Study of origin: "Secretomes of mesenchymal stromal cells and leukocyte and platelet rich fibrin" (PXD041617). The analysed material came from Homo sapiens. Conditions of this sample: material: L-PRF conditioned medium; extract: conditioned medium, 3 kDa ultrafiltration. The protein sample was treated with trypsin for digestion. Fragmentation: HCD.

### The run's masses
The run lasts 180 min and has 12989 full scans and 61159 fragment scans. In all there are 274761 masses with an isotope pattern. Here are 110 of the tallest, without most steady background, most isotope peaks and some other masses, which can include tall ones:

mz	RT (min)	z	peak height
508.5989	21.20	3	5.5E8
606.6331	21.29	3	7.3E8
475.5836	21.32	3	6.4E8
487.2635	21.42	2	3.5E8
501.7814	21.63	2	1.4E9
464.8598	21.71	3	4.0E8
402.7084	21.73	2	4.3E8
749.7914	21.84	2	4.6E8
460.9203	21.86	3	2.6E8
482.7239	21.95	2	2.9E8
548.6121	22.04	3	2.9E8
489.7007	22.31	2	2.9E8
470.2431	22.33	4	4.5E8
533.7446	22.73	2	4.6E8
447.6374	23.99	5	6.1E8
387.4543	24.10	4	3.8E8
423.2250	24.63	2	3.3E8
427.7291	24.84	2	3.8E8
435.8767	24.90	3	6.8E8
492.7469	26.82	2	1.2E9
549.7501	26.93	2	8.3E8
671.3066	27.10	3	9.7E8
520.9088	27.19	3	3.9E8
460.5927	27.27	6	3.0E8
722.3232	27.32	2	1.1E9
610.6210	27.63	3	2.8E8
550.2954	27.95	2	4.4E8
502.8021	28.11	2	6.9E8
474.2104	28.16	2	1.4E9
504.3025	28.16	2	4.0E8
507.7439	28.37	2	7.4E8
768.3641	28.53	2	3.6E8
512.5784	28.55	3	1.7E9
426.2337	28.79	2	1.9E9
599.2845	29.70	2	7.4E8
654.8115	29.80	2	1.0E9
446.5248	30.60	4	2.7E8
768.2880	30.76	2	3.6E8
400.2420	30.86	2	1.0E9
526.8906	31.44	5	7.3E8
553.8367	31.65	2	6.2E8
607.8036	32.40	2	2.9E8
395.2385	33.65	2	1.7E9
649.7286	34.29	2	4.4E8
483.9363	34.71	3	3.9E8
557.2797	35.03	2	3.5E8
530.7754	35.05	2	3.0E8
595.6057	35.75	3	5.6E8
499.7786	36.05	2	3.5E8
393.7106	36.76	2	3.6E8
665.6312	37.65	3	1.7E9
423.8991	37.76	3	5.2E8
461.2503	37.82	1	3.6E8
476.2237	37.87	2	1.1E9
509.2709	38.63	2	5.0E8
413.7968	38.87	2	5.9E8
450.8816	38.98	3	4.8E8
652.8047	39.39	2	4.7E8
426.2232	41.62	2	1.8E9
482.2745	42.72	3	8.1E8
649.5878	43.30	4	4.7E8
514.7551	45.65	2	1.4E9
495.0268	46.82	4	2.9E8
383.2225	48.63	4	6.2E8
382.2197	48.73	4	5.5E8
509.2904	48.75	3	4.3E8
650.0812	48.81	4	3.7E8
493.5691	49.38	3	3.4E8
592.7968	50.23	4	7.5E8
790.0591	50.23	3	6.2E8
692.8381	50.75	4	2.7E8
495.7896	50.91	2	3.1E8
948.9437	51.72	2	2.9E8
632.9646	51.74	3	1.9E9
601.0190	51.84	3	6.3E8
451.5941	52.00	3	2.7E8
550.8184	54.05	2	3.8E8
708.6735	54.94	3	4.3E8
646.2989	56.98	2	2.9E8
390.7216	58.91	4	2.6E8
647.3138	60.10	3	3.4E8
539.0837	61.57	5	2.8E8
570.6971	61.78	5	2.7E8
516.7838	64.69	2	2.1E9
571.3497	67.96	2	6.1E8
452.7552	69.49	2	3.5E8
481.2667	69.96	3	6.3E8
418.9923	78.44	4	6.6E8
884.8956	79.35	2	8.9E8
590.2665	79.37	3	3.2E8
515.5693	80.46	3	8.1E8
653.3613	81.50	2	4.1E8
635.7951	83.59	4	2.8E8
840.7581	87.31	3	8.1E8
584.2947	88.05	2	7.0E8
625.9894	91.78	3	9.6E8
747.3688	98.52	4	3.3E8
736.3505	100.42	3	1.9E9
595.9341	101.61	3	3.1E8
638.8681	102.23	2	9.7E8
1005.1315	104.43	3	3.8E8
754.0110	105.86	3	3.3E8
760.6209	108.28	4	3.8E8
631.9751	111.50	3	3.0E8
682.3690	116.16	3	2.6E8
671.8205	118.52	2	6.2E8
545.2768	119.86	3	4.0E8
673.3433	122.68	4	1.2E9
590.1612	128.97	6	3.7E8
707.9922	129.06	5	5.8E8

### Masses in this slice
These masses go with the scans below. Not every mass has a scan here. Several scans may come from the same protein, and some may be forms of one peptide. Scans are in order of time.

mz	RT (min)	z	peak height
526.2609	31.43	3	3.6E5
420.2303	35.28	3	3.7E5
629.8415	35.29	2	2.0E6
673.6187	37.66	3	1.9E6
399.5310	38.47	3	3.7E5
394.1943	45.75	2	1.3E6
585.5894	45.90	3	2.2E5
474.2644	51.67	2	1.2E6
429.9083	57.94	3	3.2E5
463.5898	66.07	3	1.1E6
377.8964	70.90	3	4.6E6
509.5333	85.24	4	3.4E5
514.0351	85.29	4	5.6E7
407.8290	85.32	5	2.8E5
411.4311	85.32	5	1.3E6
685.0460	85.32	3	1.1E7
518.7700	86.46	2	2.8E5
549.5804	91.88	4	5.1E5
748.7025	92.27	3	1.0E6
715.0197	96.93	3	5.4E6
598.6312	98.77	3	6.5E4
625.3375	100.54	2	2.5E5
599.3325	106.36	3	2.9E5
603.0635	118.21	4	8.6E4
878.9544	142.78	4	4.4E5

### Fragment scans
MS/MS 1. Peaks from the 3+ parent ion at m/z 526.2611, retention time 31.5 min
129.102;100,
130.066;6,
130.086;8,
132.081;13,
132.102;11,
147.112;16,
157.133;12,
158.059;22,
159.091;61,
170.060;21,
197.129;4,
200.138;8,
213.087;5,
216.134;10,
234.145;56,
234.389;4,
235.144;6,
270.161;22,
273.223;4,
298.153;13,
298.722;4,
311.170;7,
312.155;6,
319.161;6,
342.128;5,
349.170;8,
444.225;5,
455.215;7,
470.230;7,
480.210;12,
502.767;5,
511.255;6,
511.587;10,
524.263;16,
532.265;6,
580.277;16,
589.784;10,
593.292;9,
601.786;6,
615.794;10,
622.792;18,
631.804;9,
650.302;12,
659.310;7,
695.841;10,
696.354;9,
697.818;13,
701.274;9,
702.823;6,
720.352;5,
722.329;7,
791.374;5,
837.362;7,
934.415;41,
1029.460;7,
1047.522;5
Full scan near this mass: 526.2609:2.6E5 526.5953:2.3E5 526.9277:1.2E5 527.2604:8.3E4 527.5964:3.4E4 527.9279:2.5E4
Sequences that fit:
1. WKEAKPDELMDSK (prob. 0.99)
From: Vesicle-associated membrane protein-associated protein A (VAPA, Q9P0L0)
Annotation:
m/z 129.102: y1-H2O
m/z 130.086: y1-NH3
m/z 147.112: y1
m/z 159.091: imm W
m/z 216.134: y2-H2O
m/z 234.145: y2
m/z 298.153: b2-NH3
m/z 342.128: int PDE
m/z 349.170: y3
m/z 444.225: b3
m/z 455.215: int PDEL
m/z 480.210: y4
m/z 593.292: y5
m/z 622.792: y11-H2O 2+
m/z 631.804: y11 2+
m/z 695.841: y12 2+
m/z 701.274: int PDELMD
m/z 722.329: y6
m/z 837.362: y7
m/z 934.415: y8

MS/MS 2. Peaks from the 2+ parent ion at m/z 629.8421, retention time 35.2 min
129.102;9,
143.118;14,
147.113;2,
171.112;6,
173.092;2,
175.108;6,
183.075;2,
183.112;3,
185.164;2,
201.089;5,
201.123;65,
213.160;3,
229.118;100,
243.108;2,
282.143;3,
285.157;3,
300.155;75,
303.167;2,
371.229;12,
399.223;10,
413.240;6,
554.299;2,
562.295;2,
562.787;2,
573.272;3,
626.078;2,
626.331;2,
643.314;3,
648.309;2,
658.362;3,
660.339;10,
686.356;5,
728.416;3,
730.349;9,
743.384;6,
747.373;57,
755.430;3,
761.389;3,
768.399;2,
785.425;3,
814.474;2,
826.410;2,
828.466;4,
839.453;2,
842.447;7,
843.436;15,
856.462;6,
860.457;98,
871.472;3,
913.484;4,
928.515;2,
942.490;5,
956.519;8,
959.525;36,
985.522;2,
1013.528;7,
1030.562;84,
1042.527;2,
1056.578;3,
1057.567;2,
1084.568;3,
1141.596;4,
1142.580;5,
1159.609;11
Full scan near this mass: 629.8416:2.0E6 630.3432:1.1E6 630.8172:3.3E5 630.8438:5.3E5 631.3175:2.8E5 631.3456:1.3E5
Sequences that fit:
1. VEAVLSRSNQGV (prob. 0.99)
From: EMILIN-1 (EMILIN1, Q9Y6C2)
Annotation:
m/z 143.118: int AV-CO
m/z 171.112: int AV
m/z 175.108: y2
m/z 185.164: int VL-CO
m/z 201.123: a2
m/z 213.160: int VL
m/z 229.118: b2
m/z 243.108: int NQ
m/z 282.143: b3-H2O
m/z 285.157: y3-H2O
m/z 300.155: b3
m/z 303.167: y3
m/z 371.229: a4
m/z 399.223: b4
m/z 413.240: int EAVL
m/z 562.295: b11-H2O 2+
m/z 562.787: b11-NH3 2+
m/z 643.314: y6-NH3
m/z 660.339: y6
m/z 730.349: y7-NH3
m/z 747.373: y7
m/z 842.447: y8-H2O
m/z 843.436: y8-NH3
m/z 860.457: y8
m/z 928.515: a9
m/z 956.519: b9
m/z 959.525: y9
m/z 1013.528: y10-NH3
m/z 1030.562: y10
m/z 1056.578: a10
m/z 1084.568: b10
m/z 1141.596: b11
m/z 1142.580: y11-NH3
m/z 1159.609: y11

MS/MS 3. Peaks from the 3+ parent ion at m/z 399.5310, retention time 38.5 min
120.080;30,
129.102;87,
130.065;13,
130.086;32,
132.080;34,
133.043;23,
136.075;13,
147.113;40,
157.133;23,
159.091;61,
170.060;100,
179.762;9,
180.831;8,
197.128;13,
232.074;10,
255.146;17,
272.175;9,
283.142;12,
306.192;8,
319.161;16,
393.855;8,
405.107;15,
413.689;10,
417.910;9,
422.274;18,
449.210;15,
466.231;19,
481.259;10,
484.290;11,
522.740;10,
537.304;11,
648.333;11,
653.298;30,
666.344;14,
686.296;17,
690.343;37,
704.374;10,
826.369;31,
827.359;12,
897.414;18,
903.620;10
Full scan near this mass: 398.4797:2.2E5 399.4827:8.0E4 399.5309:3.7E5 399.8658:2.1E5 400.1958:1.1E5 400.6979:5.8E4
Sequences that fit:
1. WLAC[+57.0215]EDFKK (prob. 0.50)
2. WIAC[+57.0215]EDFKK (prob. 0.50)
Mass alone cannot separate the I and L versions.
From: Regulator of G-protein signaling 10 (RGS10, O43665) (or a close relative)
Annotation, assuming the first:
m/z 120.080: imm F
m/z 129.102: y1-H2O
m/z 130.086: y1-NH3
m/z 133.043: imm C(cam)
m/z 147.113: y1
m/z 159.091: imm W
m/z 272.175: a2
m/z 393.855: precursor-NH3 3+
m/z 405.107: int C[+57.0215]ED
m/z 413.689: y6 2+
m/z 422.274: y3
m/z 449.210: y7 2+
m/z 537.304: y4
m/z 648.333: y5-H2O
m/z 666.344: y5
m/z 826.369: y6
m/z 897.414: y7

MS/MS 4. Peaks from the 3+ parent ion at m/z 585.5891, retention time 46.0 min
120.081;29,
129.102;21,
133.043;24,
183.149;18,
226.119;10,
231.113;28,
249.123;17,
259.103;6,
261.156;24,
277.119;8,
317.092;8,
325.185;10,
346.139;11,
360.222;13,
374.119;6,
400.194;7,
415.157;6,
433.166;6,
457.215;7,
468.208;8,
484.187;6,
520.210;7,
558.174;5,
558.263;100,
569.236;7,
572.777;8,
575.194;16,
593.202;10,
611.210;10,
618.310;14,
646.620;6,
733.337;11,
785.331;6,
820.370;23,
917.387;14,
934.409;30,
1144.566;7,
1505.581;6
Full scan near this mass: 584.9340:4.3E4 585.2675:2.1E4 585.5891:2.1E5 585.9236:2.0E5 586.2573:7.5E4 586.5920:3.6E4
Sequences that fit:
1. EFSSC[+57.0215]PLNSDEEVNK (prob. 0.99)
From: Ester hydrolase C11orf54 (C11orf54, Q9H0W9)
Annotation:
m/z 120.081: imm F
m/z 129.102: y1-H2O
m/z 133.043: imm C(cam)
m/z 249.123: a2
m/z 259.103: b2-H2O
m/z 261.156: y2
m/z 277.119: b2
m/z 325.185: int PLN
m/z 346.139: b3-H2O
m/z 360.222: y3
m/z 374.119: int DEE
m/z 433.166: b4-H2O
m/z 572.777: y10 2+
m/z 593.202: b5-H2O
m/z 611.210: b5
m/z 618.310: y5
m/z 733.337: y6
m/z 820.370: y7
m/z 917.387: b8-H2O
m/z 934.409: y8

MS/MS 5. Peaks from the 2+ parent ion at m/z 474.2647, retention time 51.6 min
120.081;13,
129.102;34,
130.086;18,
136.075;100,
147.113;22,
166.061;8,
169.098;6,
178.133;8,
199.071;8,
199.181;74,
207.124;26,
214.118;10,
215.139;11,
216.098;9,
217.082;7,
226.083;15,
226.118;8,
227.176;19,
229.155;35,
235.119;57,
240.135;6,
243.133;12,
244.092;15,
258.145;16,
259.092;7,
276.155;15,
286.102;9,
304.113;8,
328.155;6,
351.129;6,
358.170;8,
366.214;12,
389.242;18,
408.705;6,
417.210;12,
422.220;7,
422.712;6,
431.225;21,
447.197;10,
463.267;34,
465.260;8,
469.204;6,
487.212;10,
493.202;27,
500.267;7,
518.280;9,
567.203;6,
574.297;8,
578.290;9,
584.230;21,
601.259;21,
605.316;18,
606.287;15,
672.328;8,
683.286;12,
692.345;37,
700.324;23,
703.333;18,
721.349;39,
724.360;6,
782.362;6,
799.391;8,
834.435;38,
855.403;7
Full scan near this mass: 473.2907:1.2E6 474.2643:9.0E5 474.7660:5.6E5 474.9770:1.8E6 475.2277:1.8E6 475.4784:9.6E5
Sequences that fit:
1. ILEEPHPL (prob. 0.99)
From: Regulator of G-protein signaling 10 (RGS10, O43665)
Annotation:
m/z 199.181: a2
m/z 227.176: b2
m/z 229.155: y2
m/z 366.214: y3
m/z 463.267: y4
m/z 465.260: precursor-H2O 2+
m/z 493.202: int EEPH
m/z 574.297: y5-H2O
m/z 721.349: y6
m/z 834.435: y7

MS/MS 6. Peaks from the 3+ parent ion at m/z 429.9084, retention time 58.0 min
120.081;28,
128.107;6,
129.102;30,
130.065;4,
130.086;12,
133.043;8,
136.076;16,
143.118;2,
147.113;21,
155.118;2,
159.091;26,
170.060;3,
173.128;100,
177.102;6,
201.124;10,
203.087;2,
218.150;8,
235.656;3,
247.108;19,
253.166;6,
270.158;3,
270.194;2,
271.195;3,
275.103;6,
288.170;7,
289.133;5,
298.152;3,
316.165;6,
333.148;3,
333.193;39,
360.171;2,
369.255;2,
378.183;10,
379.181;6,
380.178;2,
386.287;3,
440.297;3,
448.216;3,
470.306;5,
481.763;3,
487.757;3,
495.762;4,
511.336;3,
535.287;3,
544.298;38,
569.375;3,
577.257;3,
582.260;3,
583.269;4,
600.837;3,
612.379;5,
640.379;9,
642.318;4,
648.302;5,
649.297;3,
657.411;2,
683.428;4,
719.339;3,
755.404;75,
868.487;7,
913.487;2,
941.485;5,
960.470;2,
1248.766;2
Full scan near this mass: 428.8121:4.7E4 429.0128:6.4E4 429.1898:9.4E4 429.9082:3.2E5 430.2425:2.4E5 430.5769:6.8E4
Sequences that fit:
1. SILRVAAEDWK (prob. 0.99)
From: Immunoglobulin heavy constant alpha 1 (IGHA1, P01876) (or a close relative)
Annotation:
m/z 129.102: y1-H2O
m/z 130.086: y1-NH3
m/z 147.113: y1
m/z 159.091: imm W
m/z 173.128: a2
m/z 201.124: b2
m/z 235.656: b4 2+
m/z 270.194: int LR
m/z 289.133: y4 2+
m/z 316.165: y2-NH3
m/z 333.193: y2
m/z 360.171: y6 2+
m/z 440.297: int LRVA
m/z 448.216: y3
m/z 470.306: b4
m/z 487.757: y8 2+
m/z 535.287: y9-H2O 2+
m/z 544.298: y9 2+
m/z 569.375: b5
m/z 577.257: y4
m/z 600.837: y10 2+
m/z 648.302: y5
m/z 719.339: y6

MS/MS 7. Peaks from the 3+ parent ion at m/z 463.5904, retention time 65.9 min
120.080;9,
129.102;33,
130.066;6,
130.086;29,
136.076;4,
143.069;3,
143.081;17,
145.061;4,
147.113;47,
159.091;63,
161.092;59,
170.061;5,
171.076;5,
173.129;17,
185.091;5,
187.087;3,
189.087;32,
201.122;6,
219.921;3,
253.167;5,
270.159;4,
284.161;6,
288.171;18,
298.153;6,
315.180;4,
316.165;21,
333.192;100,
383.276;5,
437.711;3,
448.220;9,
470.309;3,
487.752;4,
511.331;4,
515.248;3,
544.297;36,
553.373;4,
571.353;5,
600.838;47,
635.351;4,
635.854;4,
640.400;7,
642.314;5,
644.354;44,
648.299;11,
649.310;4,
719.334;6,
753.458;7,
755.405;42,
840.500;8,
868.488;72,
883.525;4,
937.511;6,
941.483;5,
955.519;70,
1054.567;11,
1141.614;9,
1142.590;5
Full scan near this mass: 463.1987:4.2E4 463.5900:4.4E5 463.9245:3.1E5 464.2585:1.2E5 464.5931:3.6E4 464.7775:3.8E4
Relative to scan 6, this peptide measures about 101.05 Da heavier. Shared peaks include scan 6's y1, y2, y3, y5, y6, y8 2+, y9 2+ and y10 2+. Moved by the same mass: that scan's b4 to 571.353 (b5 here).
Sequences that fit:
1. TSILRVAAEDWK (prob. 0.99)
From: Immunoglobulin heavy constant alpha 1 (IGHA1, P01876) (or a close relative)
Annotation:
m/z 129.102: y1-H2O
m/z 130.086: y1-NH3
m/z 143.081: int AA
m/z 147.113: y1
m/z 159.091: imm W
m/z 161.092: a2
m/z 171.076: b2-H2O
m/z 173.129: int SI-CO
m/z 189.087: b2
m/z 201.122: int SI
m/z 284.161: b3-H2O
m/z 315.180: y2-H2O
m/z 316.165: y2-NH3
m/z 333.192: y2
m/z 383.276: int ILR
m/z 448.220: y3
m/z 470.309: int SILR
m/z 487.752: y8 2+
m/z 544.297: y9 2+
m/z 571.353: b5
m/z 600.838: y10 2+
m/z 635.351: y11-H2O 2+
m/z 635.854: y11-H2O 2+ isotope
m/z 644.354: y11 2+
m/z 648.299: y5
m/z 719.334: y6

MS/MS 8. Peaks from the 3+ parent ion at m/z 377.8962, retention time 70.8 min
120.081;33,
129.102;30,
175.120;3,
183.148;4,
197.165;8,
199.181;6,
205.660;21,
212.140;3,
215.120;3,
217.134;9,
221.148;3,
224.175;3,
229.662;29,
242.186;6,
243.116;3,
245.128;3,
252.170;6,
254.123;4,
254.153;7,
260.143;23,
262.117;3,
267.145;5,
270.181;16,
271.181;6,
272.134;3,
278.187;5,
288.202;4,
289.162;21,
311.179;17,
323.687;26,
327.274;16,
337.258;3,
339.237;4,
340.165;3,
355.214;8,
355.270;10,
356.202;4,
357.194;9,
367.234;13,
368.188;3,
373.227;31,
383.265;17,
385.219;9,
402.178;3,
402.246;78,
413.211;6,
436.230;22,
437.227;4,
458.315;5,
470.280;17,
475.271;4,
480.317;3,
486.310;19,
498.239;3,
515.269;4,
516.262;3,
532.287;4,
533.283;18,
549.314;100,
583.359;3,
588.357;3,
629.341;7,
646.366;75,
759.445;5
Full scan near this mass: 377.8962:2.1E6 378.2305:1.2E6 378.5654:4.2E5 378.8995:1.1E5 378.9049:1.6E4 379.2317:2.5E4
Sequences that fit:
1. LKLMMNLLR (prob. 0.80)
2. LKLMMLNLR (prob. 0.15)
Two adjacent residues could be the other way round.
From: Calcium-binding protein 39 (CAB39, Q9Y376) (or a close relative), if the peptide is right
Annotation, assuming the first:
m/z 175.120: y1
m/z 224.175: b2-H2O
m/z 242.186: b2
m/z 288.202: y2
m/z 323.687: y5 2+
m/z 327.274: a3
m/z 337.258: b3-H2O
m/z 355.270: b3
m/z 357.194: b6-H2O 2+
m/z 373.227: int KLM
m/z 458.315: a4
m/z 470.280: b8-H2O 2+
m/z 486.310: b4
m/z 629.341: y5-NH3
m/z 646.366: y5

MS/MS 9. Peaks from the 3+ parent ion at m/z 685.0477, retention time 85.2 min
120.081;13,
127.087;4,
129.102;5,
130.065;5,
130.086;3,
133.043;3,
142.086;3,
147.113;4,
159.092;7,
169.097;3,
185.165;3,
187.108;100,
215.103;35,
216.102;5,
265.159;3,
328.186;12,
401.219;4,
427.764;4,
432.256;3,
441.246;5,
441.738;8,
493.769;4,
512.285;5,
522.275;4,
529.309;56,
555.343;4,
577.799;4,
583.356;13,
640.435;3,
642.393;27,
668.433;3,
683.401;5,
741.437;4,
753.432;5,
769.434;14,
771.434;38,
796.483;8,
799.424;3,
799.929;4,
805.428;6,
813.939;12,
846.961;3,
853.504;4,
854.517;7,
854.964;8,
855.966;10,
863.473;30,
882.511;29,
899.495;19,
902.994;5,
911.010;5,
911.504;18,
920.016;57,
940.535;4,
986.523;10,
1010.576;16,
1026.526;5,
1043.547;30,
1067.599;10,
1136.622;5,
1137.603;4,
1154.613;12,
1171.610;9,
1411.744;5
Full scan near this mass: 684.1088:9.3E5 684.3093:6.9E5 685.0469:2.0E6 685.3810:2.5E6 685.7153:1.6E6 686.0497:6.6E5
Sequences that fit:
1. DVLVRWLQGSQELPREK (prob. 0.99)
From: Immunoglobulin heavy constant alpha 1 (IGHA1, P01876) (or a close relative)
Annotation:
m/z 129.102: y1-H2O
m/z 130.086: y1-NH3
m/z 147.113: y1
m/z 159.092: imm W
m/z 187.108: a2
m/z 215.103: b2
m/z 265.159: y4 2+
m/z 328.186: b3
m/z 432.256: y3
m/z 441.246: y7-H2O 2+
m/z 441.738: y7-NH3 2+
m/z 493.769: y8 2+
m/z 512.285: y4-NH3
m/z 522.275: y9 2+
m/z 529.309: y4
m/z 555.343: int LVRW
m/z 577.799: y10-NH3 2+
m/z 583.356: b5
m/z 642.393: y5
m/z 741.437: a6
m/z 753.432: y6-H2O
m/z 769.434: b6
m/z 771.434: y6
m/z 805.428: y13-NH3 2+
m/z 813.939: y13 2+
m/z 854.964: y14-NH3 2+
m/z 863.473: y14 2+
m/z 882.511: b7
m/z 899.495: y7
m/z 911.010: y15-H2O 2+
m/z 911.504: y15-NH3 2+
m/z 920.016: y15 2+
m/z 986.523: y8
m/z 1010.576: b8
m/z 1026.526: y9-NH3
m/z 1043.547: y9
m/z 1067.599: b9
m/z 1136.622: b10-H2O
m/z 1137.603: b10-NH3
m/z 1171.610: y10
m/z 1411.744: b12

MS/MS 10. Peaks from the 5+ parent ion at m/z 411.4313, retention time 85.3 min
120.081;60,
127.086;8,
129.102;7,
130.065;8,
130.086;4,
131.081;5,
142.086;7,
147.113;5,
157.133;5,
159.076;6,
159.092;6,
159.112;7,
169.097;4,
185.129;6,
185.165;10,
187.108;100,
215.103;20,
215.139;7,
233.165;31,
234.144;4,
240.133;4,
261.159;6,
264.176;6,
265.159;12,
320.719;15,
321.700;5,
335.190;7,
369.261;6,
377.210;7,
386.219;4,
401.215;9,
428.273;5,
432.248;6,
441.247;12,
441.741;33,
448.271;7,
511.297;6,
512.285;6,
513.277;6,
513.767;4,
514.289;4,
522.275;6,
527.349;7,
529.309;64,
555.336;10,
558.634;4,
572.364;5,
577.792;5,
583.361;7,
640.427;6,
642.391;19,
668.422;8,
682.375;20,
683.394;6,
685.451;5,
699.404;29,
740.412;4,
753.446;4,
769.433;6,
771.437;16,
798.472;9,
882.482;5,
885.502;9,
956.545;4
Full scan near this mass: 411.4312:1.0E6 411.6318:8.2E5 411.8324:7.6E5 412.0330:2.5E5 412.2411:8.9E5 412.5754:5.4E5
Same neutral mass as scan 9, in a different charge state and at about the same time. Recurring here: that scan's b6, y1, y3, y4, y4 2+, y5, y6 and y9 2+.
Sequences that fit:
1. DVLVRWLQGSQELPREK (prob. 0.99)
From: Immunoglobulin heavy constant alpha 1 (IGHA1, P01876) (or a close relative)
Annotation:
m/z 129.102: y1-H2O
m/z 130.086: y1-NH3
m/z 147.113: y1
m/z 159.092: imm W
m/z 187.108: a2
m/z 215.103: b2
m/z 265.159: y4 2+
m/z 321.700: y5 2+
m/z 369.261: int LVR
m/z 377.210: y6-H2O 2+
m/z 386.219: y6 2+
m/z 432.248: y3
m/z 441.247: y7-H2O 2+
m/z 441.741: y7-NH3 2+
m/z 511.297: y4-H2O
m/z 512.285: y4-NH3
m/z 513.277: y9-H2O 2+
m/z 513.767: y9-NH3 2+
m/z 522.275: y9 2+
m/z 529.309: y4
m/z 555.336: int LVRW
m/z 577.792: y10-NH3 2+
m/z 583.361: b5
m/z 642.391: y5
m/z 769.433: b6
m/z 771.437: y6
m/z 882.482: y7-NH3

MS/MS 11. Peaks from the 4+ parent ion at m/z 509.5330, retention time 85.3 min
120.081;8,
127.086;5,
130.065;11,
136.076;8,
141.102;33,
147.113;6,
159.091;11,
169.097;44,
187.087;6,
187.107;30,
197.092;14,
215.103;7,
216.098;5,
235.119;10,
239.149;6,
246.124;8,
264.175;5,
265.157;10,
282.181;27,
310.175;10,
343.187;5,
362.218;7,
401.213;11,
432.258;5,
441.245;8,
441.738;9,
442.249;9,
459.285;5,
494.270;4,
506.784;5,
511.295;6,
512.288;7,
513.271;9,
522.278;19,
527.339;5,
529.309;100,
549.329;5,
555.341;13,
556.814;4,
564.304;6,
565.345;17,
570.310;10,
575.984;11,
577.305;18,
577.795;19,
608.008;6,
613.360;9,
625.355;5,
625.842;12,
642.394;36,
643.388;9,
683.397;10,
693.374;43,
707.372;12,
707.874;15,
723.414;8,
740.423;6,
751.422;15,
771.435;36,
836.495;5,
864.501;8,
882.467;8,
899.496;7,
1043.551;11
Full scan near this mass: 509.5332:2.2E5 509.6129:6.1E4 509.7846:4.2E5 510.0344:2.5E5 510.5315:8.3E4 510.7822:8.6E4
Relative to scan 10, the neutral mass is about 18.02 Da lighter. The peaks in common include scan 10's y1, y3, y4, y4 2+, y5, y6 and y9 2+. Moved by the same mass: scan 10's b2 to 197.092, b5 to 565.345, b6 to 751.422.
Sequences that fit:
1. D[-18.0106]VLVRWLQGSQELPREK (prob. 0.85)
From: Immunoglobulin heavy constant alpha 1 (IGHA1, P01876) (or a close relative)
Annotation:
m/z 147.113: y1
m/z 159.091: imm W
m/z 169.097: a2
m/z 197.092: b2
m/z 216.098: int SQ
m/z 265.157: y4 2+
m/z 282.181: a3
m/z 310.175: b3
m/z 343.187: int RW
m/z 432.258: y3
m/z 441.245: y7-H2O 2+
m/z 441.738: y7-NH3 2+
m/z 511.295: y4-H2O
m/z 512.288: y4-NH3
m/z 513.271: y9-H2O 2+
m/z 522.278: y9 2+
m/z 529.309: y4
m/z 555.341: int LVRW
m/z 565.345: b5
m/z 575.984: y14 3+
m/z 577.305: y10-H2O 2+
m/z 577.795: y10-NH3 2+
m/z 642.394: y5
m/z 751.422: b6
m/z 771.435: y6
m/z 864.501: b7
m/z 882.467: y7-NH3
m/z 899.496: y7
m/z 1043.551: y9

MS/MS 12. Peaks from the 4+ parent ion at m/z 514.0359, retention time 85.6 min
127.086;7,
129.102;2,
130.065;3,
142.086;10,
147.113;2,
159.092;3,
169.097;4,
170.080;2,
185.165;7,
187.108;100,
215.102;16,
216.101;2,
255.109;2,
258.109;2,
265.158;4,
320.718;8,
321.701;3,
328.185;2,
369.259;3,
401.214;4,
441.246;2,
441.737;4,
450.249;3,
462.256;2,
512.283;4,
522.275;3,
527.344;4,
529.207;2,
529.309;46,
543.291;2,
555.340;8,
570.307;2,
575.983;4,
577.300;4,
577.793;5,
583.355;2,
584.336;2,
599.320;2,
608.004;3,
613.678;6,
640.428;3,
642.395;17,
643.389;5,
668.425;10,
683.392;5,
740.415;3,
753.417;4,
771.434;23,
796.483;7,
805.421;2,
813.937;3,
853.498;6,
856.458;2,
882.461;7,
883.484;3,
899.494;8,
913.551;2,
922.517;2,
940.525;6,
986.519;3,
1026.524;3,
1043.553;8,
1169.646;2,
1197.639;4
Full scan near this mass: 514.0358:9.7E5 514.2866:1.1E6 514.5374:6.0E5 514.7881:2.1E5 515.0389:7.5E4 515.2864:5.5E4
The same neutral mass as scan 10, in a different charge state and at about the same time. Shared peaks include that scan's b5, y1, y4, y4 2+, y5, y5 2+, y6 and y9 2+.
Sequences that fit:
1. DVLVRWLQGSQELPREK (prob. 0.99)
From: Immunoglobulin heavy constant alpha 1 (IGHA1, P01876) (or a close relative)
Annotation:
m/z 129.102: y1-H2O
m/z 147.113: y1
m/z 159.092: imm W
m/z 187.108: a2
m/z 215.102: b2
m/z 258.109: int QE
m/z 265.158: y4 2+
m/z 321.701: y5 2+
m/z 328.185: b3
m/z 369.259: int LVR
m/z 441.246: y7-H2O 2+
m/z 441.737: y7-NH3 2+
m/z 450.249: y7 2+
m/z 512.283: y4-NH3
m/z 522.275: y9 2+
m/z 529.309: y4
m/z 555.340: int LVRW
m/z 575.983: y14 3+
m/z 577.300: y10-H2O 2+
m/z 577.793: y10-NH3 2+
m/z 583.355: b5
m/z 613.678: y15 3+
m/z 642.395: y5
m/z 753.417: y6-H2O
m/z 771.434: y6
m/z 805.421: y13-NH3 2+
m/z 813.937: y13 2+
m/z 882.461: y7-NH3
m/z 899.494: y7
m/z 986.519: y8
m/z 1026.524: y9-NH3
m/z 1043.553: y9

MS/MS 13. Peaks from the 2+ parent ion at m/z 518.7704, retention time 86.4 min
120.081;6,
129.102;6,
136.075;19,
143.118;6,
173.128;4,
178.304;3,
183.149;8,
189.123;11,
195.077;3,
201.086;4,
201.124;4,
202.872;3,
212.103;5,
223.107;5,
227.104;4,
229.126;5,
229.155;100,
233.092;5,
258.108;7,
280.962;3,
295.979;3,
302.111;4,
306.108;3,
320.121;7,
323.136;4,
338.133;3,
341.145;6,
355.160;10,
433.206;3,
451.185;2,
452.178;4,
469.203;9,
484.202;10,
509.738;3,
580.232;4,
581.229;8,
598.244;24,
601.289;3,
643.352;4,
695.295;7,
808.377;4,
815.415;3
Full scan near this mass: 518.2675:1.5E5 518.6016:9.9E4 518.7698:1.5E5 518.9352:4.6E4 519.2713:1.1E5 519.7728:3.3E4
Sequences that fit:
1. NPEQEPIPI (prob. 0.99)
From: Rho GTPase-activating protein 1 (ARHGAP1, Q07960)
Annotation:
m/z 195.077: b2-NH3
m/z 212.103: b2
m/z 227.104: int PE
m/z 229.155: y2
m/z 258.108: int EQ
m/z 323.136: b3-H2O
m/z 341.145: b3
m/z 355.160: int PEQ
m/z 451.185: b4-H2O
m/z 452.178: b4-NH3
m/z 469.203: b4
m/z 484.202: int PEQE
m/z 580.232: b5-H2O
m/z 598.244: b5
m/z 695.295: b6
m/z 808.377: b7

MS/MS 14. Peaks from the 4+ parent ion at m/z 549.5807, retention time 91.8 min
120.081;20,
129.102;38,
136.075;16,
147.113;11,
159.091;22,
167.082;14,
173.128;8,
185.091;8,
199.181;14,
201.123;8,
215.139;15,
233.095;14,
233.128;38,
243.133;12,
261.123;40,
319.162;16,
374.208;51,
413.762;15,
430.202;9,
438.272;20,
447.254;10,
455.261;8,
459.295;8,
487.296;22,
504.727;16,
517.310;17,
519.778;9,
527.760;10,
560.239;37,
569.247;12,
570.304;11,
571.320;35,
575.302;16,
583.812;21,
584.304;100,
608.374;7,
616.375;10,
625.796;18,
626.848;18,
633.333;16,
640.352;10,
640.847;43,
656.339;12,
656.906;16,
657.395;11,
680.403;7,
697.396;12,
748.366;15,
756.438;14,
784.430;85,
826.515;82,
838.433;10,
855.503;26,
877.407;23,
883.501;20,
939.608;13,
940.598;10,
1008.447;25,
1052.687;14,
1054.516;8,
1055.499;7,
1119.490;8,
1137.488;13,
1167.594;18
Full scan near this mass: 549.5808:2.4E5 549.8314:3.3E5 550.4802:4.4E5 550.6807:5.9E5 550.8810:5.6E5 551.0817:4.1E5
Sequences that fit:
1. TRIAEVGGVPYLLPLVNQKK (prob. 0.99)
From: Ester hydrolase C11orf54 (C11orf54, Q9H0W9)
Annotation:
m/z 129.102: y1-H2O
m/z 136.075: imm Y
m/z 147.113: y1
m/z 374.208: int PYL
m/z 413.762: y7 2+
m/z 438.272: y11 3+
m/z 455.261: int LVNQ
m/z 517.310: y4
m/z 571.320: b5
m/z 608.374: y10 2+
m/z 616.375: y5
m/z 656.906: y11 2+
m/z 756.438: a8
m/z 784.430: b8
m/z 826.515: y7
m/z 855.503: a9
m/z 883.501: b9
m/z 939.608: y8
m/z 1052.687: y9

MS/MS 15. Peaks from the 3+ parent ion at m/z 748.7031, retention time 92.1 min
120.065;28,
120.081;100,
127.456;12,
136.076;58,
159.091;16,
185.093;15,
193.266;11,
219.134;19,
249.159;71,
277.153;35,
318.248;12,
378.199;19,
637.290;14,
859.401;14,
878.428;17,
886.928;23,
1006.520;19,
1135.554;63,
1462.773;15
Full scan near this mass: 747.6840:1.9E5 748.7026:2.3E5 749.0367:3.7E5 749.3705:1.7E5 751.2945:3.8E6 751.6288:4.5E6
Sequences that fit:
1. YLTWASRQEPSQGTTTFAVT (prob. 0.90)
From: Immunoglobulin heavy constant alpha 1 (IGHA1, P01876)
Annotation:
m/z 120.065: y1
m/z 120.081: imm F
m/z 136.076: imm Y
m/z 159.091: imm W
m/z 185.093: int PS
m/z 219.134: y2
m/z 249.159: a2
m/z 277.153: b2
m/z 378.199: b3
m/z 1006.520: b8
m/z 1135.554: b9

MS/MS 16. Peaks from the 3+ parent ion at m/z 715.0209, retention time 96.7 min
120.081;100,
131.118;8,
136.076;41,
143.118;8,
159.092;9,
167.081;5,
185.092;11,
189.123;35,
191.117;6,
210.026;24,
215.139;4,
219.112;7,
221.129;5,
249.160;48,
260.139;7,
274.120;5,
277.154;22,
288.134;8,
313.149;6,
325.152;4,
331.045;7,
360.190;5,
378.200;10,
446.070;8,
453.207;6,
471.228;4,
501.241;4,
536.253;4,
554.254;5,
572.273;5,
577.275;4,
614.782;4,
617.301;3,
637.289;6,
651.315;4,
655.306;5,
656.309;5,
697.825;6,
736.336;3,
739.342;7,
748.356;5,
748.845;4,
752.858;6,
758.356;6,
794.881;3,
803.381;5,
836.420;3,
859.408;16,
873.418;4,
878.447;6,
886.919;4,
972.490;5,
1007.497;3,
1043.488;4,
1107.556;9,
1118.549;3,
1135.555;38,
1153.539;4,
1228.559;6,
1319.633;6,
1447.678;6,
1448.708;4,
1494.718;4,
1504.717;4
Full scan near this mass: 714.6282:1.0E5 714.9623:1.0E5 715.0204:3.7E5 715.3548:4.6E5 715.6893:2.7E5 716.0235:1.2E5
Compared with scan 15, this peptide measures about 101.05 Da lighter. Shared peaks include scan 15's b2, b3 and b9.
Sequences that fit:
1. YLTWASRQEPSQGTTTFAV (prob. 0.99)
From: Immunoglobulin heavy constant alpha 1 (IGHA1, P01876)
Annotation:
m/z 120.081: imm F
m/z 136.076: imm Y
m/z 159.092: imm W
m/z 167.081: int PS-H2O
m/z 185.092: int PS
m/z 189.123: y2
m/z 191.117: int FA-CO
m/z 215.139: int LT
m/z 219.112: int FA
m/z 249.160: a2
m/z 260.139: int TW-CO
m/z 277.154: b2
m/z 288.134: int TW
m/z 313.149: int PSQ
m/z 360.190: b3-H2O
m/z 378.200: b3
m/z 501.241: int SRQE
m/z 617.301: b5-H2O
m/z 651.315: b11-H2O 2+
m/z 752.858: b13 2+
m/z 794.881: b14-NH3 2+
m/z 803.381: b14 2+
m/z 878.447: b7
m/z 1107.556: a9
m/z 1135.555: b9
m/z 1319.633: b11
m/z 1447.678: b12
m/z 1504.717: b13

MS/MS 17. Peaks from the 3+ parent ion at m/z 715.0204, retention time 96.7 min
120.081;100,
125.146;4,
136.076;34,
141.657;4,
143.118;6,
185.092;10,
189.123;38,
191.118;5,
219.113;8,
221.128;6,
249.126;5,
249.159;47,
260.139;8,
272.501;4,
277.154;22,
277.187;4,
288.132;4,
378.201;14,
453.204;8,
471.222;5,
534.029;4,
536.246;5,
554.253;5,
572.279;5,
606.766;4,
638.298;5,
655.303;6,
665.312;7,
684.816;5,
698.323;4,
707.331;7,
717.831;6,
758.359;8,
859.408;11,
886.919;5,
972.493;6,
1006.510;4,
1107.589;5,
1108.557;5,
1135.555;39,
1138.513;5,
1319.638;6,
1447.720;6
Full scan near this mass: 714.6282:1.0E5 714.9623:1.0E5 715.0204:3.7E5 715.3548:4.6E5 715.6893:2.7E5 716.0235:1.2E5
The same precursor as scan 16 and at about the same time. Shared peaks include that scan's b2, b3, b9, b11 and y2.
Sequences that fit:
1. YLTWASRQEPSQGTTTFAV (prob. 0.90)
From: Immunoglobulin heavy constant alpha 1 (IGHA1, P01876)
Annotation:
m/z 120.081: imm F
m/z 136.076: imm Y
m/z 185.092: int PS
m/z 189.123: y2
m/z 191.118: int FA-CO
m/z 219.113: int FA
m/z 221.128: int TF-CO
m/z 249.126: int TF
m/z 249.159: a2
m/z 260.139: int TW-CO
m/z 277.154: b2
m/z 288.132: int TW
m/z 378.201: b3
m/z 471.222: int PSQGT
m/z 1006.510: b8
m/z 1135.555: b9
m/z 1319.638: b11

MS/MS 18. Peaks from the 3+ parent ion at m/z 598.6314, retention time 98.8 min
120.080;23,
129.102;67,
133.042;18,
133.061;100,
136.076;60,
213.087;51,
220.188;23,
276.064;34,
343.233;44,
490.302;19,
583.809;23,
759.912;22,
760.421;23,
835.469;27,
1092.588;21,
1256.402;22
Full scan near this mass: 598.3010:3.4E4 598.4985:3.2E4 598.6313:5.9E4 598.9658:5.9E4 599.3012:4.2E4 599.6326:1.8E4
Sequences that fit:
1. DC[+57.0215]PDLTKEPFTFPVK (prob. 0.90)
From: Ester hydrolase C11orf54 (C11orf54, Q9H0W9)
Annotation:
m/z 120.080: imm F
m/z 129.102: y1-H2O
m/z 133.042: imm C(cam)
m/z 276.064: b2
m/z 343.233: y3
m/z 490.302: y4
m/z 759.912: y13 2+
m/z 760.421: y13 2+ isotope
m/z 835.469: y7

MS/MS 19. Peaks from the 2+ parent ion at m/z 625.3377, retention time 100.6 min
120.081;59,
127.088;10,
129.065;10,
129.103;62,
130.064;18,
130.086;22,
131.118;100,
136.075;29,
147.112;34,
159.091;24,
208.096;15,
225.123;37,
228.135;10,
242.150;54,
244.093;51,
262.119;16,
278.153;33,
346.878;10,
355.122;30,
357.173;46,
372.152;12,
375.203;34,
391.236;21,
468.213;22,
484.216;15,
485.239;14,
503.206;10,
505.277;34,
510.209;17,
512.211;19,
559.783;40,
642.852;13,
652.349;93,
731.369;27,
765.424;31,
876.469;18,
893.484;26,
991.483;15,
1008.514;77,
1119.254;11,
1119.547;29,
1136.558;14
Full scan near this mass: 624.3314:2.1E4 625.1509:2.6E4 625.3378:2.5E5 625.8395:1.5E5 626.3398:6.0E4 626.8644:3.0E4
Sequences that fit:
1. LQDQIFNLMK (prob. 0.99)
From: Regulator of G-protein signaling 10 (RGS10, O43665)
Annotation:
m/z 120.081: imm F
m/z 129.103: y1-H2O
m/z 130.086: y1-NH3
m/z 147.112: y1
m/z 225.123: b2-NH3
m/z 228.135: int NL
m/z 242.150: b2
m/z 244.093: int QD
m/z 262.119: int FN
m/z 278.153: y2
m/z 357.173: b3
m/z 372.152: int QDQ
m/z 375.203: int IFN
m/z 391.236: y3
m/z 468.213: b4-NH3
m/z 485.239: b4
m/z 505.277: y4
m/z 559.783: y9-H2O 2+
m/z 652.349: y5
m/z 765.424: y6
m/z 876.469: y7-NH3
m/z 893.484: y7
m/z 991.483: y8-NH3
m/z 1008.514: y8
m/z 1119.547: y9-NH3
m/z 1136.558: y9

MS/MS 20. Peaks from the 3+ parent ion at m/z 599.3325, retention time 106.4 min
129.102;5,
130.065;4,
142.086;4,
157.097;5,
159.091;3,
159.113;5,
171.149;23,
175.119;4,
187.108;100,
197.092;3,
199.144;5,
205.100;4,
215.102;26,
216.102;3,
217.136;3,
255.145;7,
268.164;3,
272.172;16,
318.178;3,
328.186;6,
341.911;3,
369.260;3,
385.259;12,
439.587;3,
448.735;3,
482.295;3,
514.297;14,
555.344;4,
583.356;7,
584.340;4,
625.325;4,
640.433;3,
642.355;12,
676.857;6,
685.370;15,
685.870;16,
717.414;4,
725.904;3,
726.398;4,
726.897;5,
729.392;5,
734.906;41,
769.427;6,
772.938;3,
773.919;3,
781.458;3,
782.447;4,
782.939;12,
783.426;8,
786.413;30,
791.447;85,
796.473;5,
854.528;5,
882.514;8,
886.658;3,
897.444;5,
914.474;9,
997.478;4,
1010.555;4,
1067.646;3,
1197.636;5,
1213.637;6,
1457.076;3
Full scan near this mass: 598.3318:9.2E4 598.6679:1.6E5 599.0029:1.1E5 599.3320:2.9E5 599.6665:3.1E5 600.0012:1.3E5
Compared with scan 12, the neutral mass is about 257.14 Da lighter. The peaks in common include that scan's b2, b3 and b5. Moved by the same mass: scan 12's y4 to 272.172 (y2 here), y5 to 385.259 (y3 here), y6 to 514.297 (y4 here), y7 to 642.355 (y5 here), y8 to 729.392 (y6 here).
Sequences that fit:
1. DVLVRWLQGSQELPR (prob. 0.99)
From: Immunoglobulin heavy constant alpha 1 (IGHA1, P01876) (or a close relative)
Annotation:
m/z 159.091: imm W
m/z 175.119: y1
m/z 187.108: a2
m/z 197.092: b2-H2O
m/z 215.102: b2
m/z 255.145: y2-NH3
m/z 272.172: y2
m/z 328.186: b3
m/z 369.260: int LVR
m/z 385.259: y3
m/z 448.735: y8-H2O 2+
m/z 514.297: y4
m/z 555.344: int LVRW
m/z 583.356: b5
m/z 625.325: y5-NH3
m/z 642.355: y5
m/z 676.857: y11-NH3 2+
m/z 685.370: y11 2+
m/z 685.870: y11 2+ isotope
m/z 725.904: y12-H2O 2+
m/z 726.398: y12-NH3 2+
m/z 726.897: y12-NH3 2+ isotope
m/z 729.392: y6
m/z 734.906: y12 2+
m/z 769.427: b6
m/z 782.447: y13-H2O 2+
m/z 782.939: y13-NH3 2+
m/z 786.413: y7
m/z 791.447: y13 2+
m/z 854.528: a7
m/z 882.514: b7
m/z 897.444: y8-NH3
m/z 914.474: y8
m/z 1213.637: y10

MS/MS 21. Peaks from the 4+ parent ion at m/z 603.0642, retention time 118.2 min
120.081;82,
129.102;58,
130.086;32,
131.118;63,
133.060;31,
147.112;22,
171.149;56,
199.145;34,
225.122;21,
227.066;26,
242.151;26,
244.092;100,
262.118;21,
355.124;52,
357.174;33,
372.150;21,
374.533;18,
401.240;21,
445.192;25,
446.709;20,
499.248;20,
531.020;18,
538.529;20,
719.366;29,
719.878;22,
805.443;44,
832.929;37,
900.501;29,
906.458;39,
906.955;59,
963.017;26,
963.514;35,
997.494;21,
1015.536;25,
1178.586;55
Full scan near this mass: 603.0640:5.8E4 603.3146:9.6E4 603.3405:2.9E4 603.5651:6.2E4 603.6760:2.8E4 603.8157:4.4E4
Compared with scan 19, the neutral mass is about 1159.57 Da heavier. Recurring here: scan 19's b2, b3 and y1.
Sequences that fit:
1. LQDQIFNLMKYDSYSRFLK (prob. 0.99)
From: Regulator of G-protein signaling 10 (RGS10, O43665)
Annotation:
m/z 120.081: imm F
m/z 129.102: y1-H2O
m/z 130.086: y1-NH3
m/z 147.112: y1
m/z 225.122: b2-NH3
m/z 242.151: b2
m/z 357.174: b3
m/z 372.150: int QDQ
m/z 719.366: y11 2+
m/z 832.929: y13 2+
m/z 900.501: y7
m/z 906.458: y14 2+
m/z 906.955: y14 2+ isotope
m/z 963.017: y15 2+
m/z 963.514: y15 2+ isotope
m/z 997.494: y8-H2O
m/z 1015.536: y8
m/z 1178.586: y9

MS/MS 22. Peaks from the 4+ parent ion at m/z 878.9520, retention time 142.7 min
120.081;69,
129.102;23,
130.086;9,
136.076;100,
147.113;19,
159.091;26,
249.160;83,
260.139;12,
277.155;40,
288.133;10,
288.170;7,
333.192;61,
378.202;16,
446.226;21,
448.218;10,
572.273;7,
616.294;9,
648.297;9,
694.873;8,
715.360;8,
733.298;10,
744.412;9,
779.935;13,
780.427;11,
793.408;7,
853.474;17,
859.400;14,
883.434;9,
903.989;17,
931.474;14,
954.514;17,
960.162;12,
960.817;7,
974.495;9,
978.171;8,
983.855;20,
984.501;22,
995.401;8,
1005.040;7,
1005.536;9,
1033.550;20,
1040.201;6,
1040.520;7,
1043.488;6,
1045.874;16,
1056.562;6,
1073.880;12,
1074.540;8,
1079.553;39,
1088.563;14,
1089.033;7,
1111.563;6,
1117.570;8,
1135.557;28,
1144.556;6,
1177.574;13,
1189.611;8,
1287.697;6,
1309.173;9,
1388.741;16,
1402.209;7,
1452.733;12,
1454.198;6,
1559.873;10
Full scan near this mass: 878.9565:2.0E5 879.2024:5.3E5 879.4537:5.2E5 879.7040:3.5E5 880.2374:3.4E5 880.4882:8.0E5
Compared with scan 15, this peptide measures about 1268.69 Da heavier. The peaks in common include that scan's b2, b3 and b9. Moved by the same mass: that scan's y1 to 1388.741 (y12 here).
Sequences that fit:
1. YLTWASRQEPSQGTTTFAVTSILRVAAEDWK (prob. 0.99)
From: Immunoglobulin heavy constant alpha 1 (IGHA1, P01876)
Annotation:
m/z 120.081: imm F
m/z 129.102: y1-H2O
m/z 130.086: y1-NH3
m/z 136.076: imm Y
m/z 147.113: y1
m/z 159.091: imm W
m/z 249.160: a2
m/z 260.139: int TW-CO
m/z 277.155: b2
m/z 288.133: int TW
m/z 333.192: y2
m/z 378.202: b3
m/z 448.218: y3
m/z 648.297: y5
m/z 694.873: y12 2+
m/z 715.360: b12-H2O 2+
m/z 744.412: y13 2+
m/z 779.935: y14 2+
m/z 793.408: y22 3+
m/z 853.474: y15 2+
m/z 903.989: y16 2+
m/z 954.514: y17 2+
m/z 960.162: y26 3+
m/z 974.495: y8
m/z 983.855: y27 3+
m/z 1005.040: y18 2+
m/z 1005.536: y18 2+ isotope
m/z 1033.550: y19 2+
m/z 1045.874: y28 3+
m/z 1079.553: y29 3+
m/z 1088.563: y20-H2O 2+
m/z 1135.557: b9
m/z 1189.611: y22 2+
m/z 1287.697: y11
m/z 1309.173: y24-H2O 2+
m/z 1388.741: y12

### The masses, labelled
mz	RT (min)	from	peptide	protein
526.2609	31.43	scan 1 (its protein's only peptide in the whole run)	WKEAKPDELMDSK	VAPA (rests on one peptide)
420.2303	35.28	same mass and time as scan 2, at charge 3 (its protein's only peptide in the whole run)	VEAVLSRSNQGV	EMILIN1 (rests on one peptide)
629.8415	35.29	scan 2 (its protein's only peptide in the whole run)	VEAVLSRSNQGV	EMILIN1 (rests on one peptide)
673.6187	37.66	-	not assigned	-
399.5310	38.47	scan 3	WLAC[+57.0215]EDFKK (I or L uncertain)	RGS10 (or a close relative)
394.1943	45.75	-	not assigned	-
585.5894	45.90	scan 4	EFSSC[+57.0215]PLNSDEEVNK	C11orf54
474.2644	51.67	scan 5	ILEEPHPL	RGS10
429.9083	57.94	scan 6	SILRVAAEDWK	IGHA1 (or a close relative)
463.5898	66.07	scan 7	TSILRVAAEDWK	IGHA1 (or a close relative)
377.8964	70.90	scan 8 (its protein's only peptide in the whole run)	LKLMMNLLR (uncertain)	CAB39 (or a close relative), if the peptide is right (rests on one peptide)
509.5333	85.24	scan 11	D[-18.0106]VLVRWLQGSQELPREK	IGHA1 (or a close relative)
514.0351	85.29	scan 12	DVLVRWLQGSQELPREK	IGHA1 (or a close relative)
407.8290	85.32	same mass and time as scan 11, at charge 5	D[-18.0106]VLVRWLQGSQELPREK	IGHA1 (or a close relative)
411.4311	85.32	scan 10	DVLVRWLQGSQELPREK	IGHA1 (or a close relative)
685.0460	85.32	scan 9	DVLVRWLQGSQELPREK	IGHA1 (or a close relative)
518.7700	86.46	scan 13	NPEQEPIPI	ARHGAP1
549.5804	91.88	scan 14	TRIAEVGGVPYLLPLVNQKK	C11orf54
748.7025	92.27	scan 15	YLTWASRQEPSQGTTTFAVT	IGHA1
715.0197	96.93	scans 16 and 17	YLTWASRQEPSQGTTTFAV	IGHA1
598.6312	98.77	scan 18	DC[+57.0215]PDLTKEPFTFPVK	C11orf54
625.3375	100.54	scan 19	LQDQIFNLMK	RGS10
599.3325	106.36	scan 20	DVLVRWLQGSQELPR	IGHA1 (or a close relative)
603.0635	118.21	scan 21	LQDQIFNLMKYDSYSRFLK	RGS10
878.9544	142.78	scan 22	YLTWASRQEPSQGTTTFAVTSILRVAAEDWK	IGHA1

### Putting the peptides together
- Scans 3, 5, 19 and 21: 4 peptides of Regulator of G-protein signaling 10 (RGS10, O43665). These scans cover residues 71-79, 118-125 and 130-148 of its 181 residues. 1 of the peptides could also come from a close relative.
- Scans 4, 14 and 18: 3 peptides of Ester hydrolase C11orf54 (C11orf54, Q9H0W9). These scans cover residues 37-51, 57-76 and 222-236 of its 315 residues.
- Scans 6, 7, 9, 10, 11, 12, 15, 16, 17, 20 and 22: 7 peptides of Immunoglobulin heavy constant alpha 1 (IGHA1, P01876). These scans cover residues 259-306 of its 398 residues. 4 of the peptides could also come from a close relative.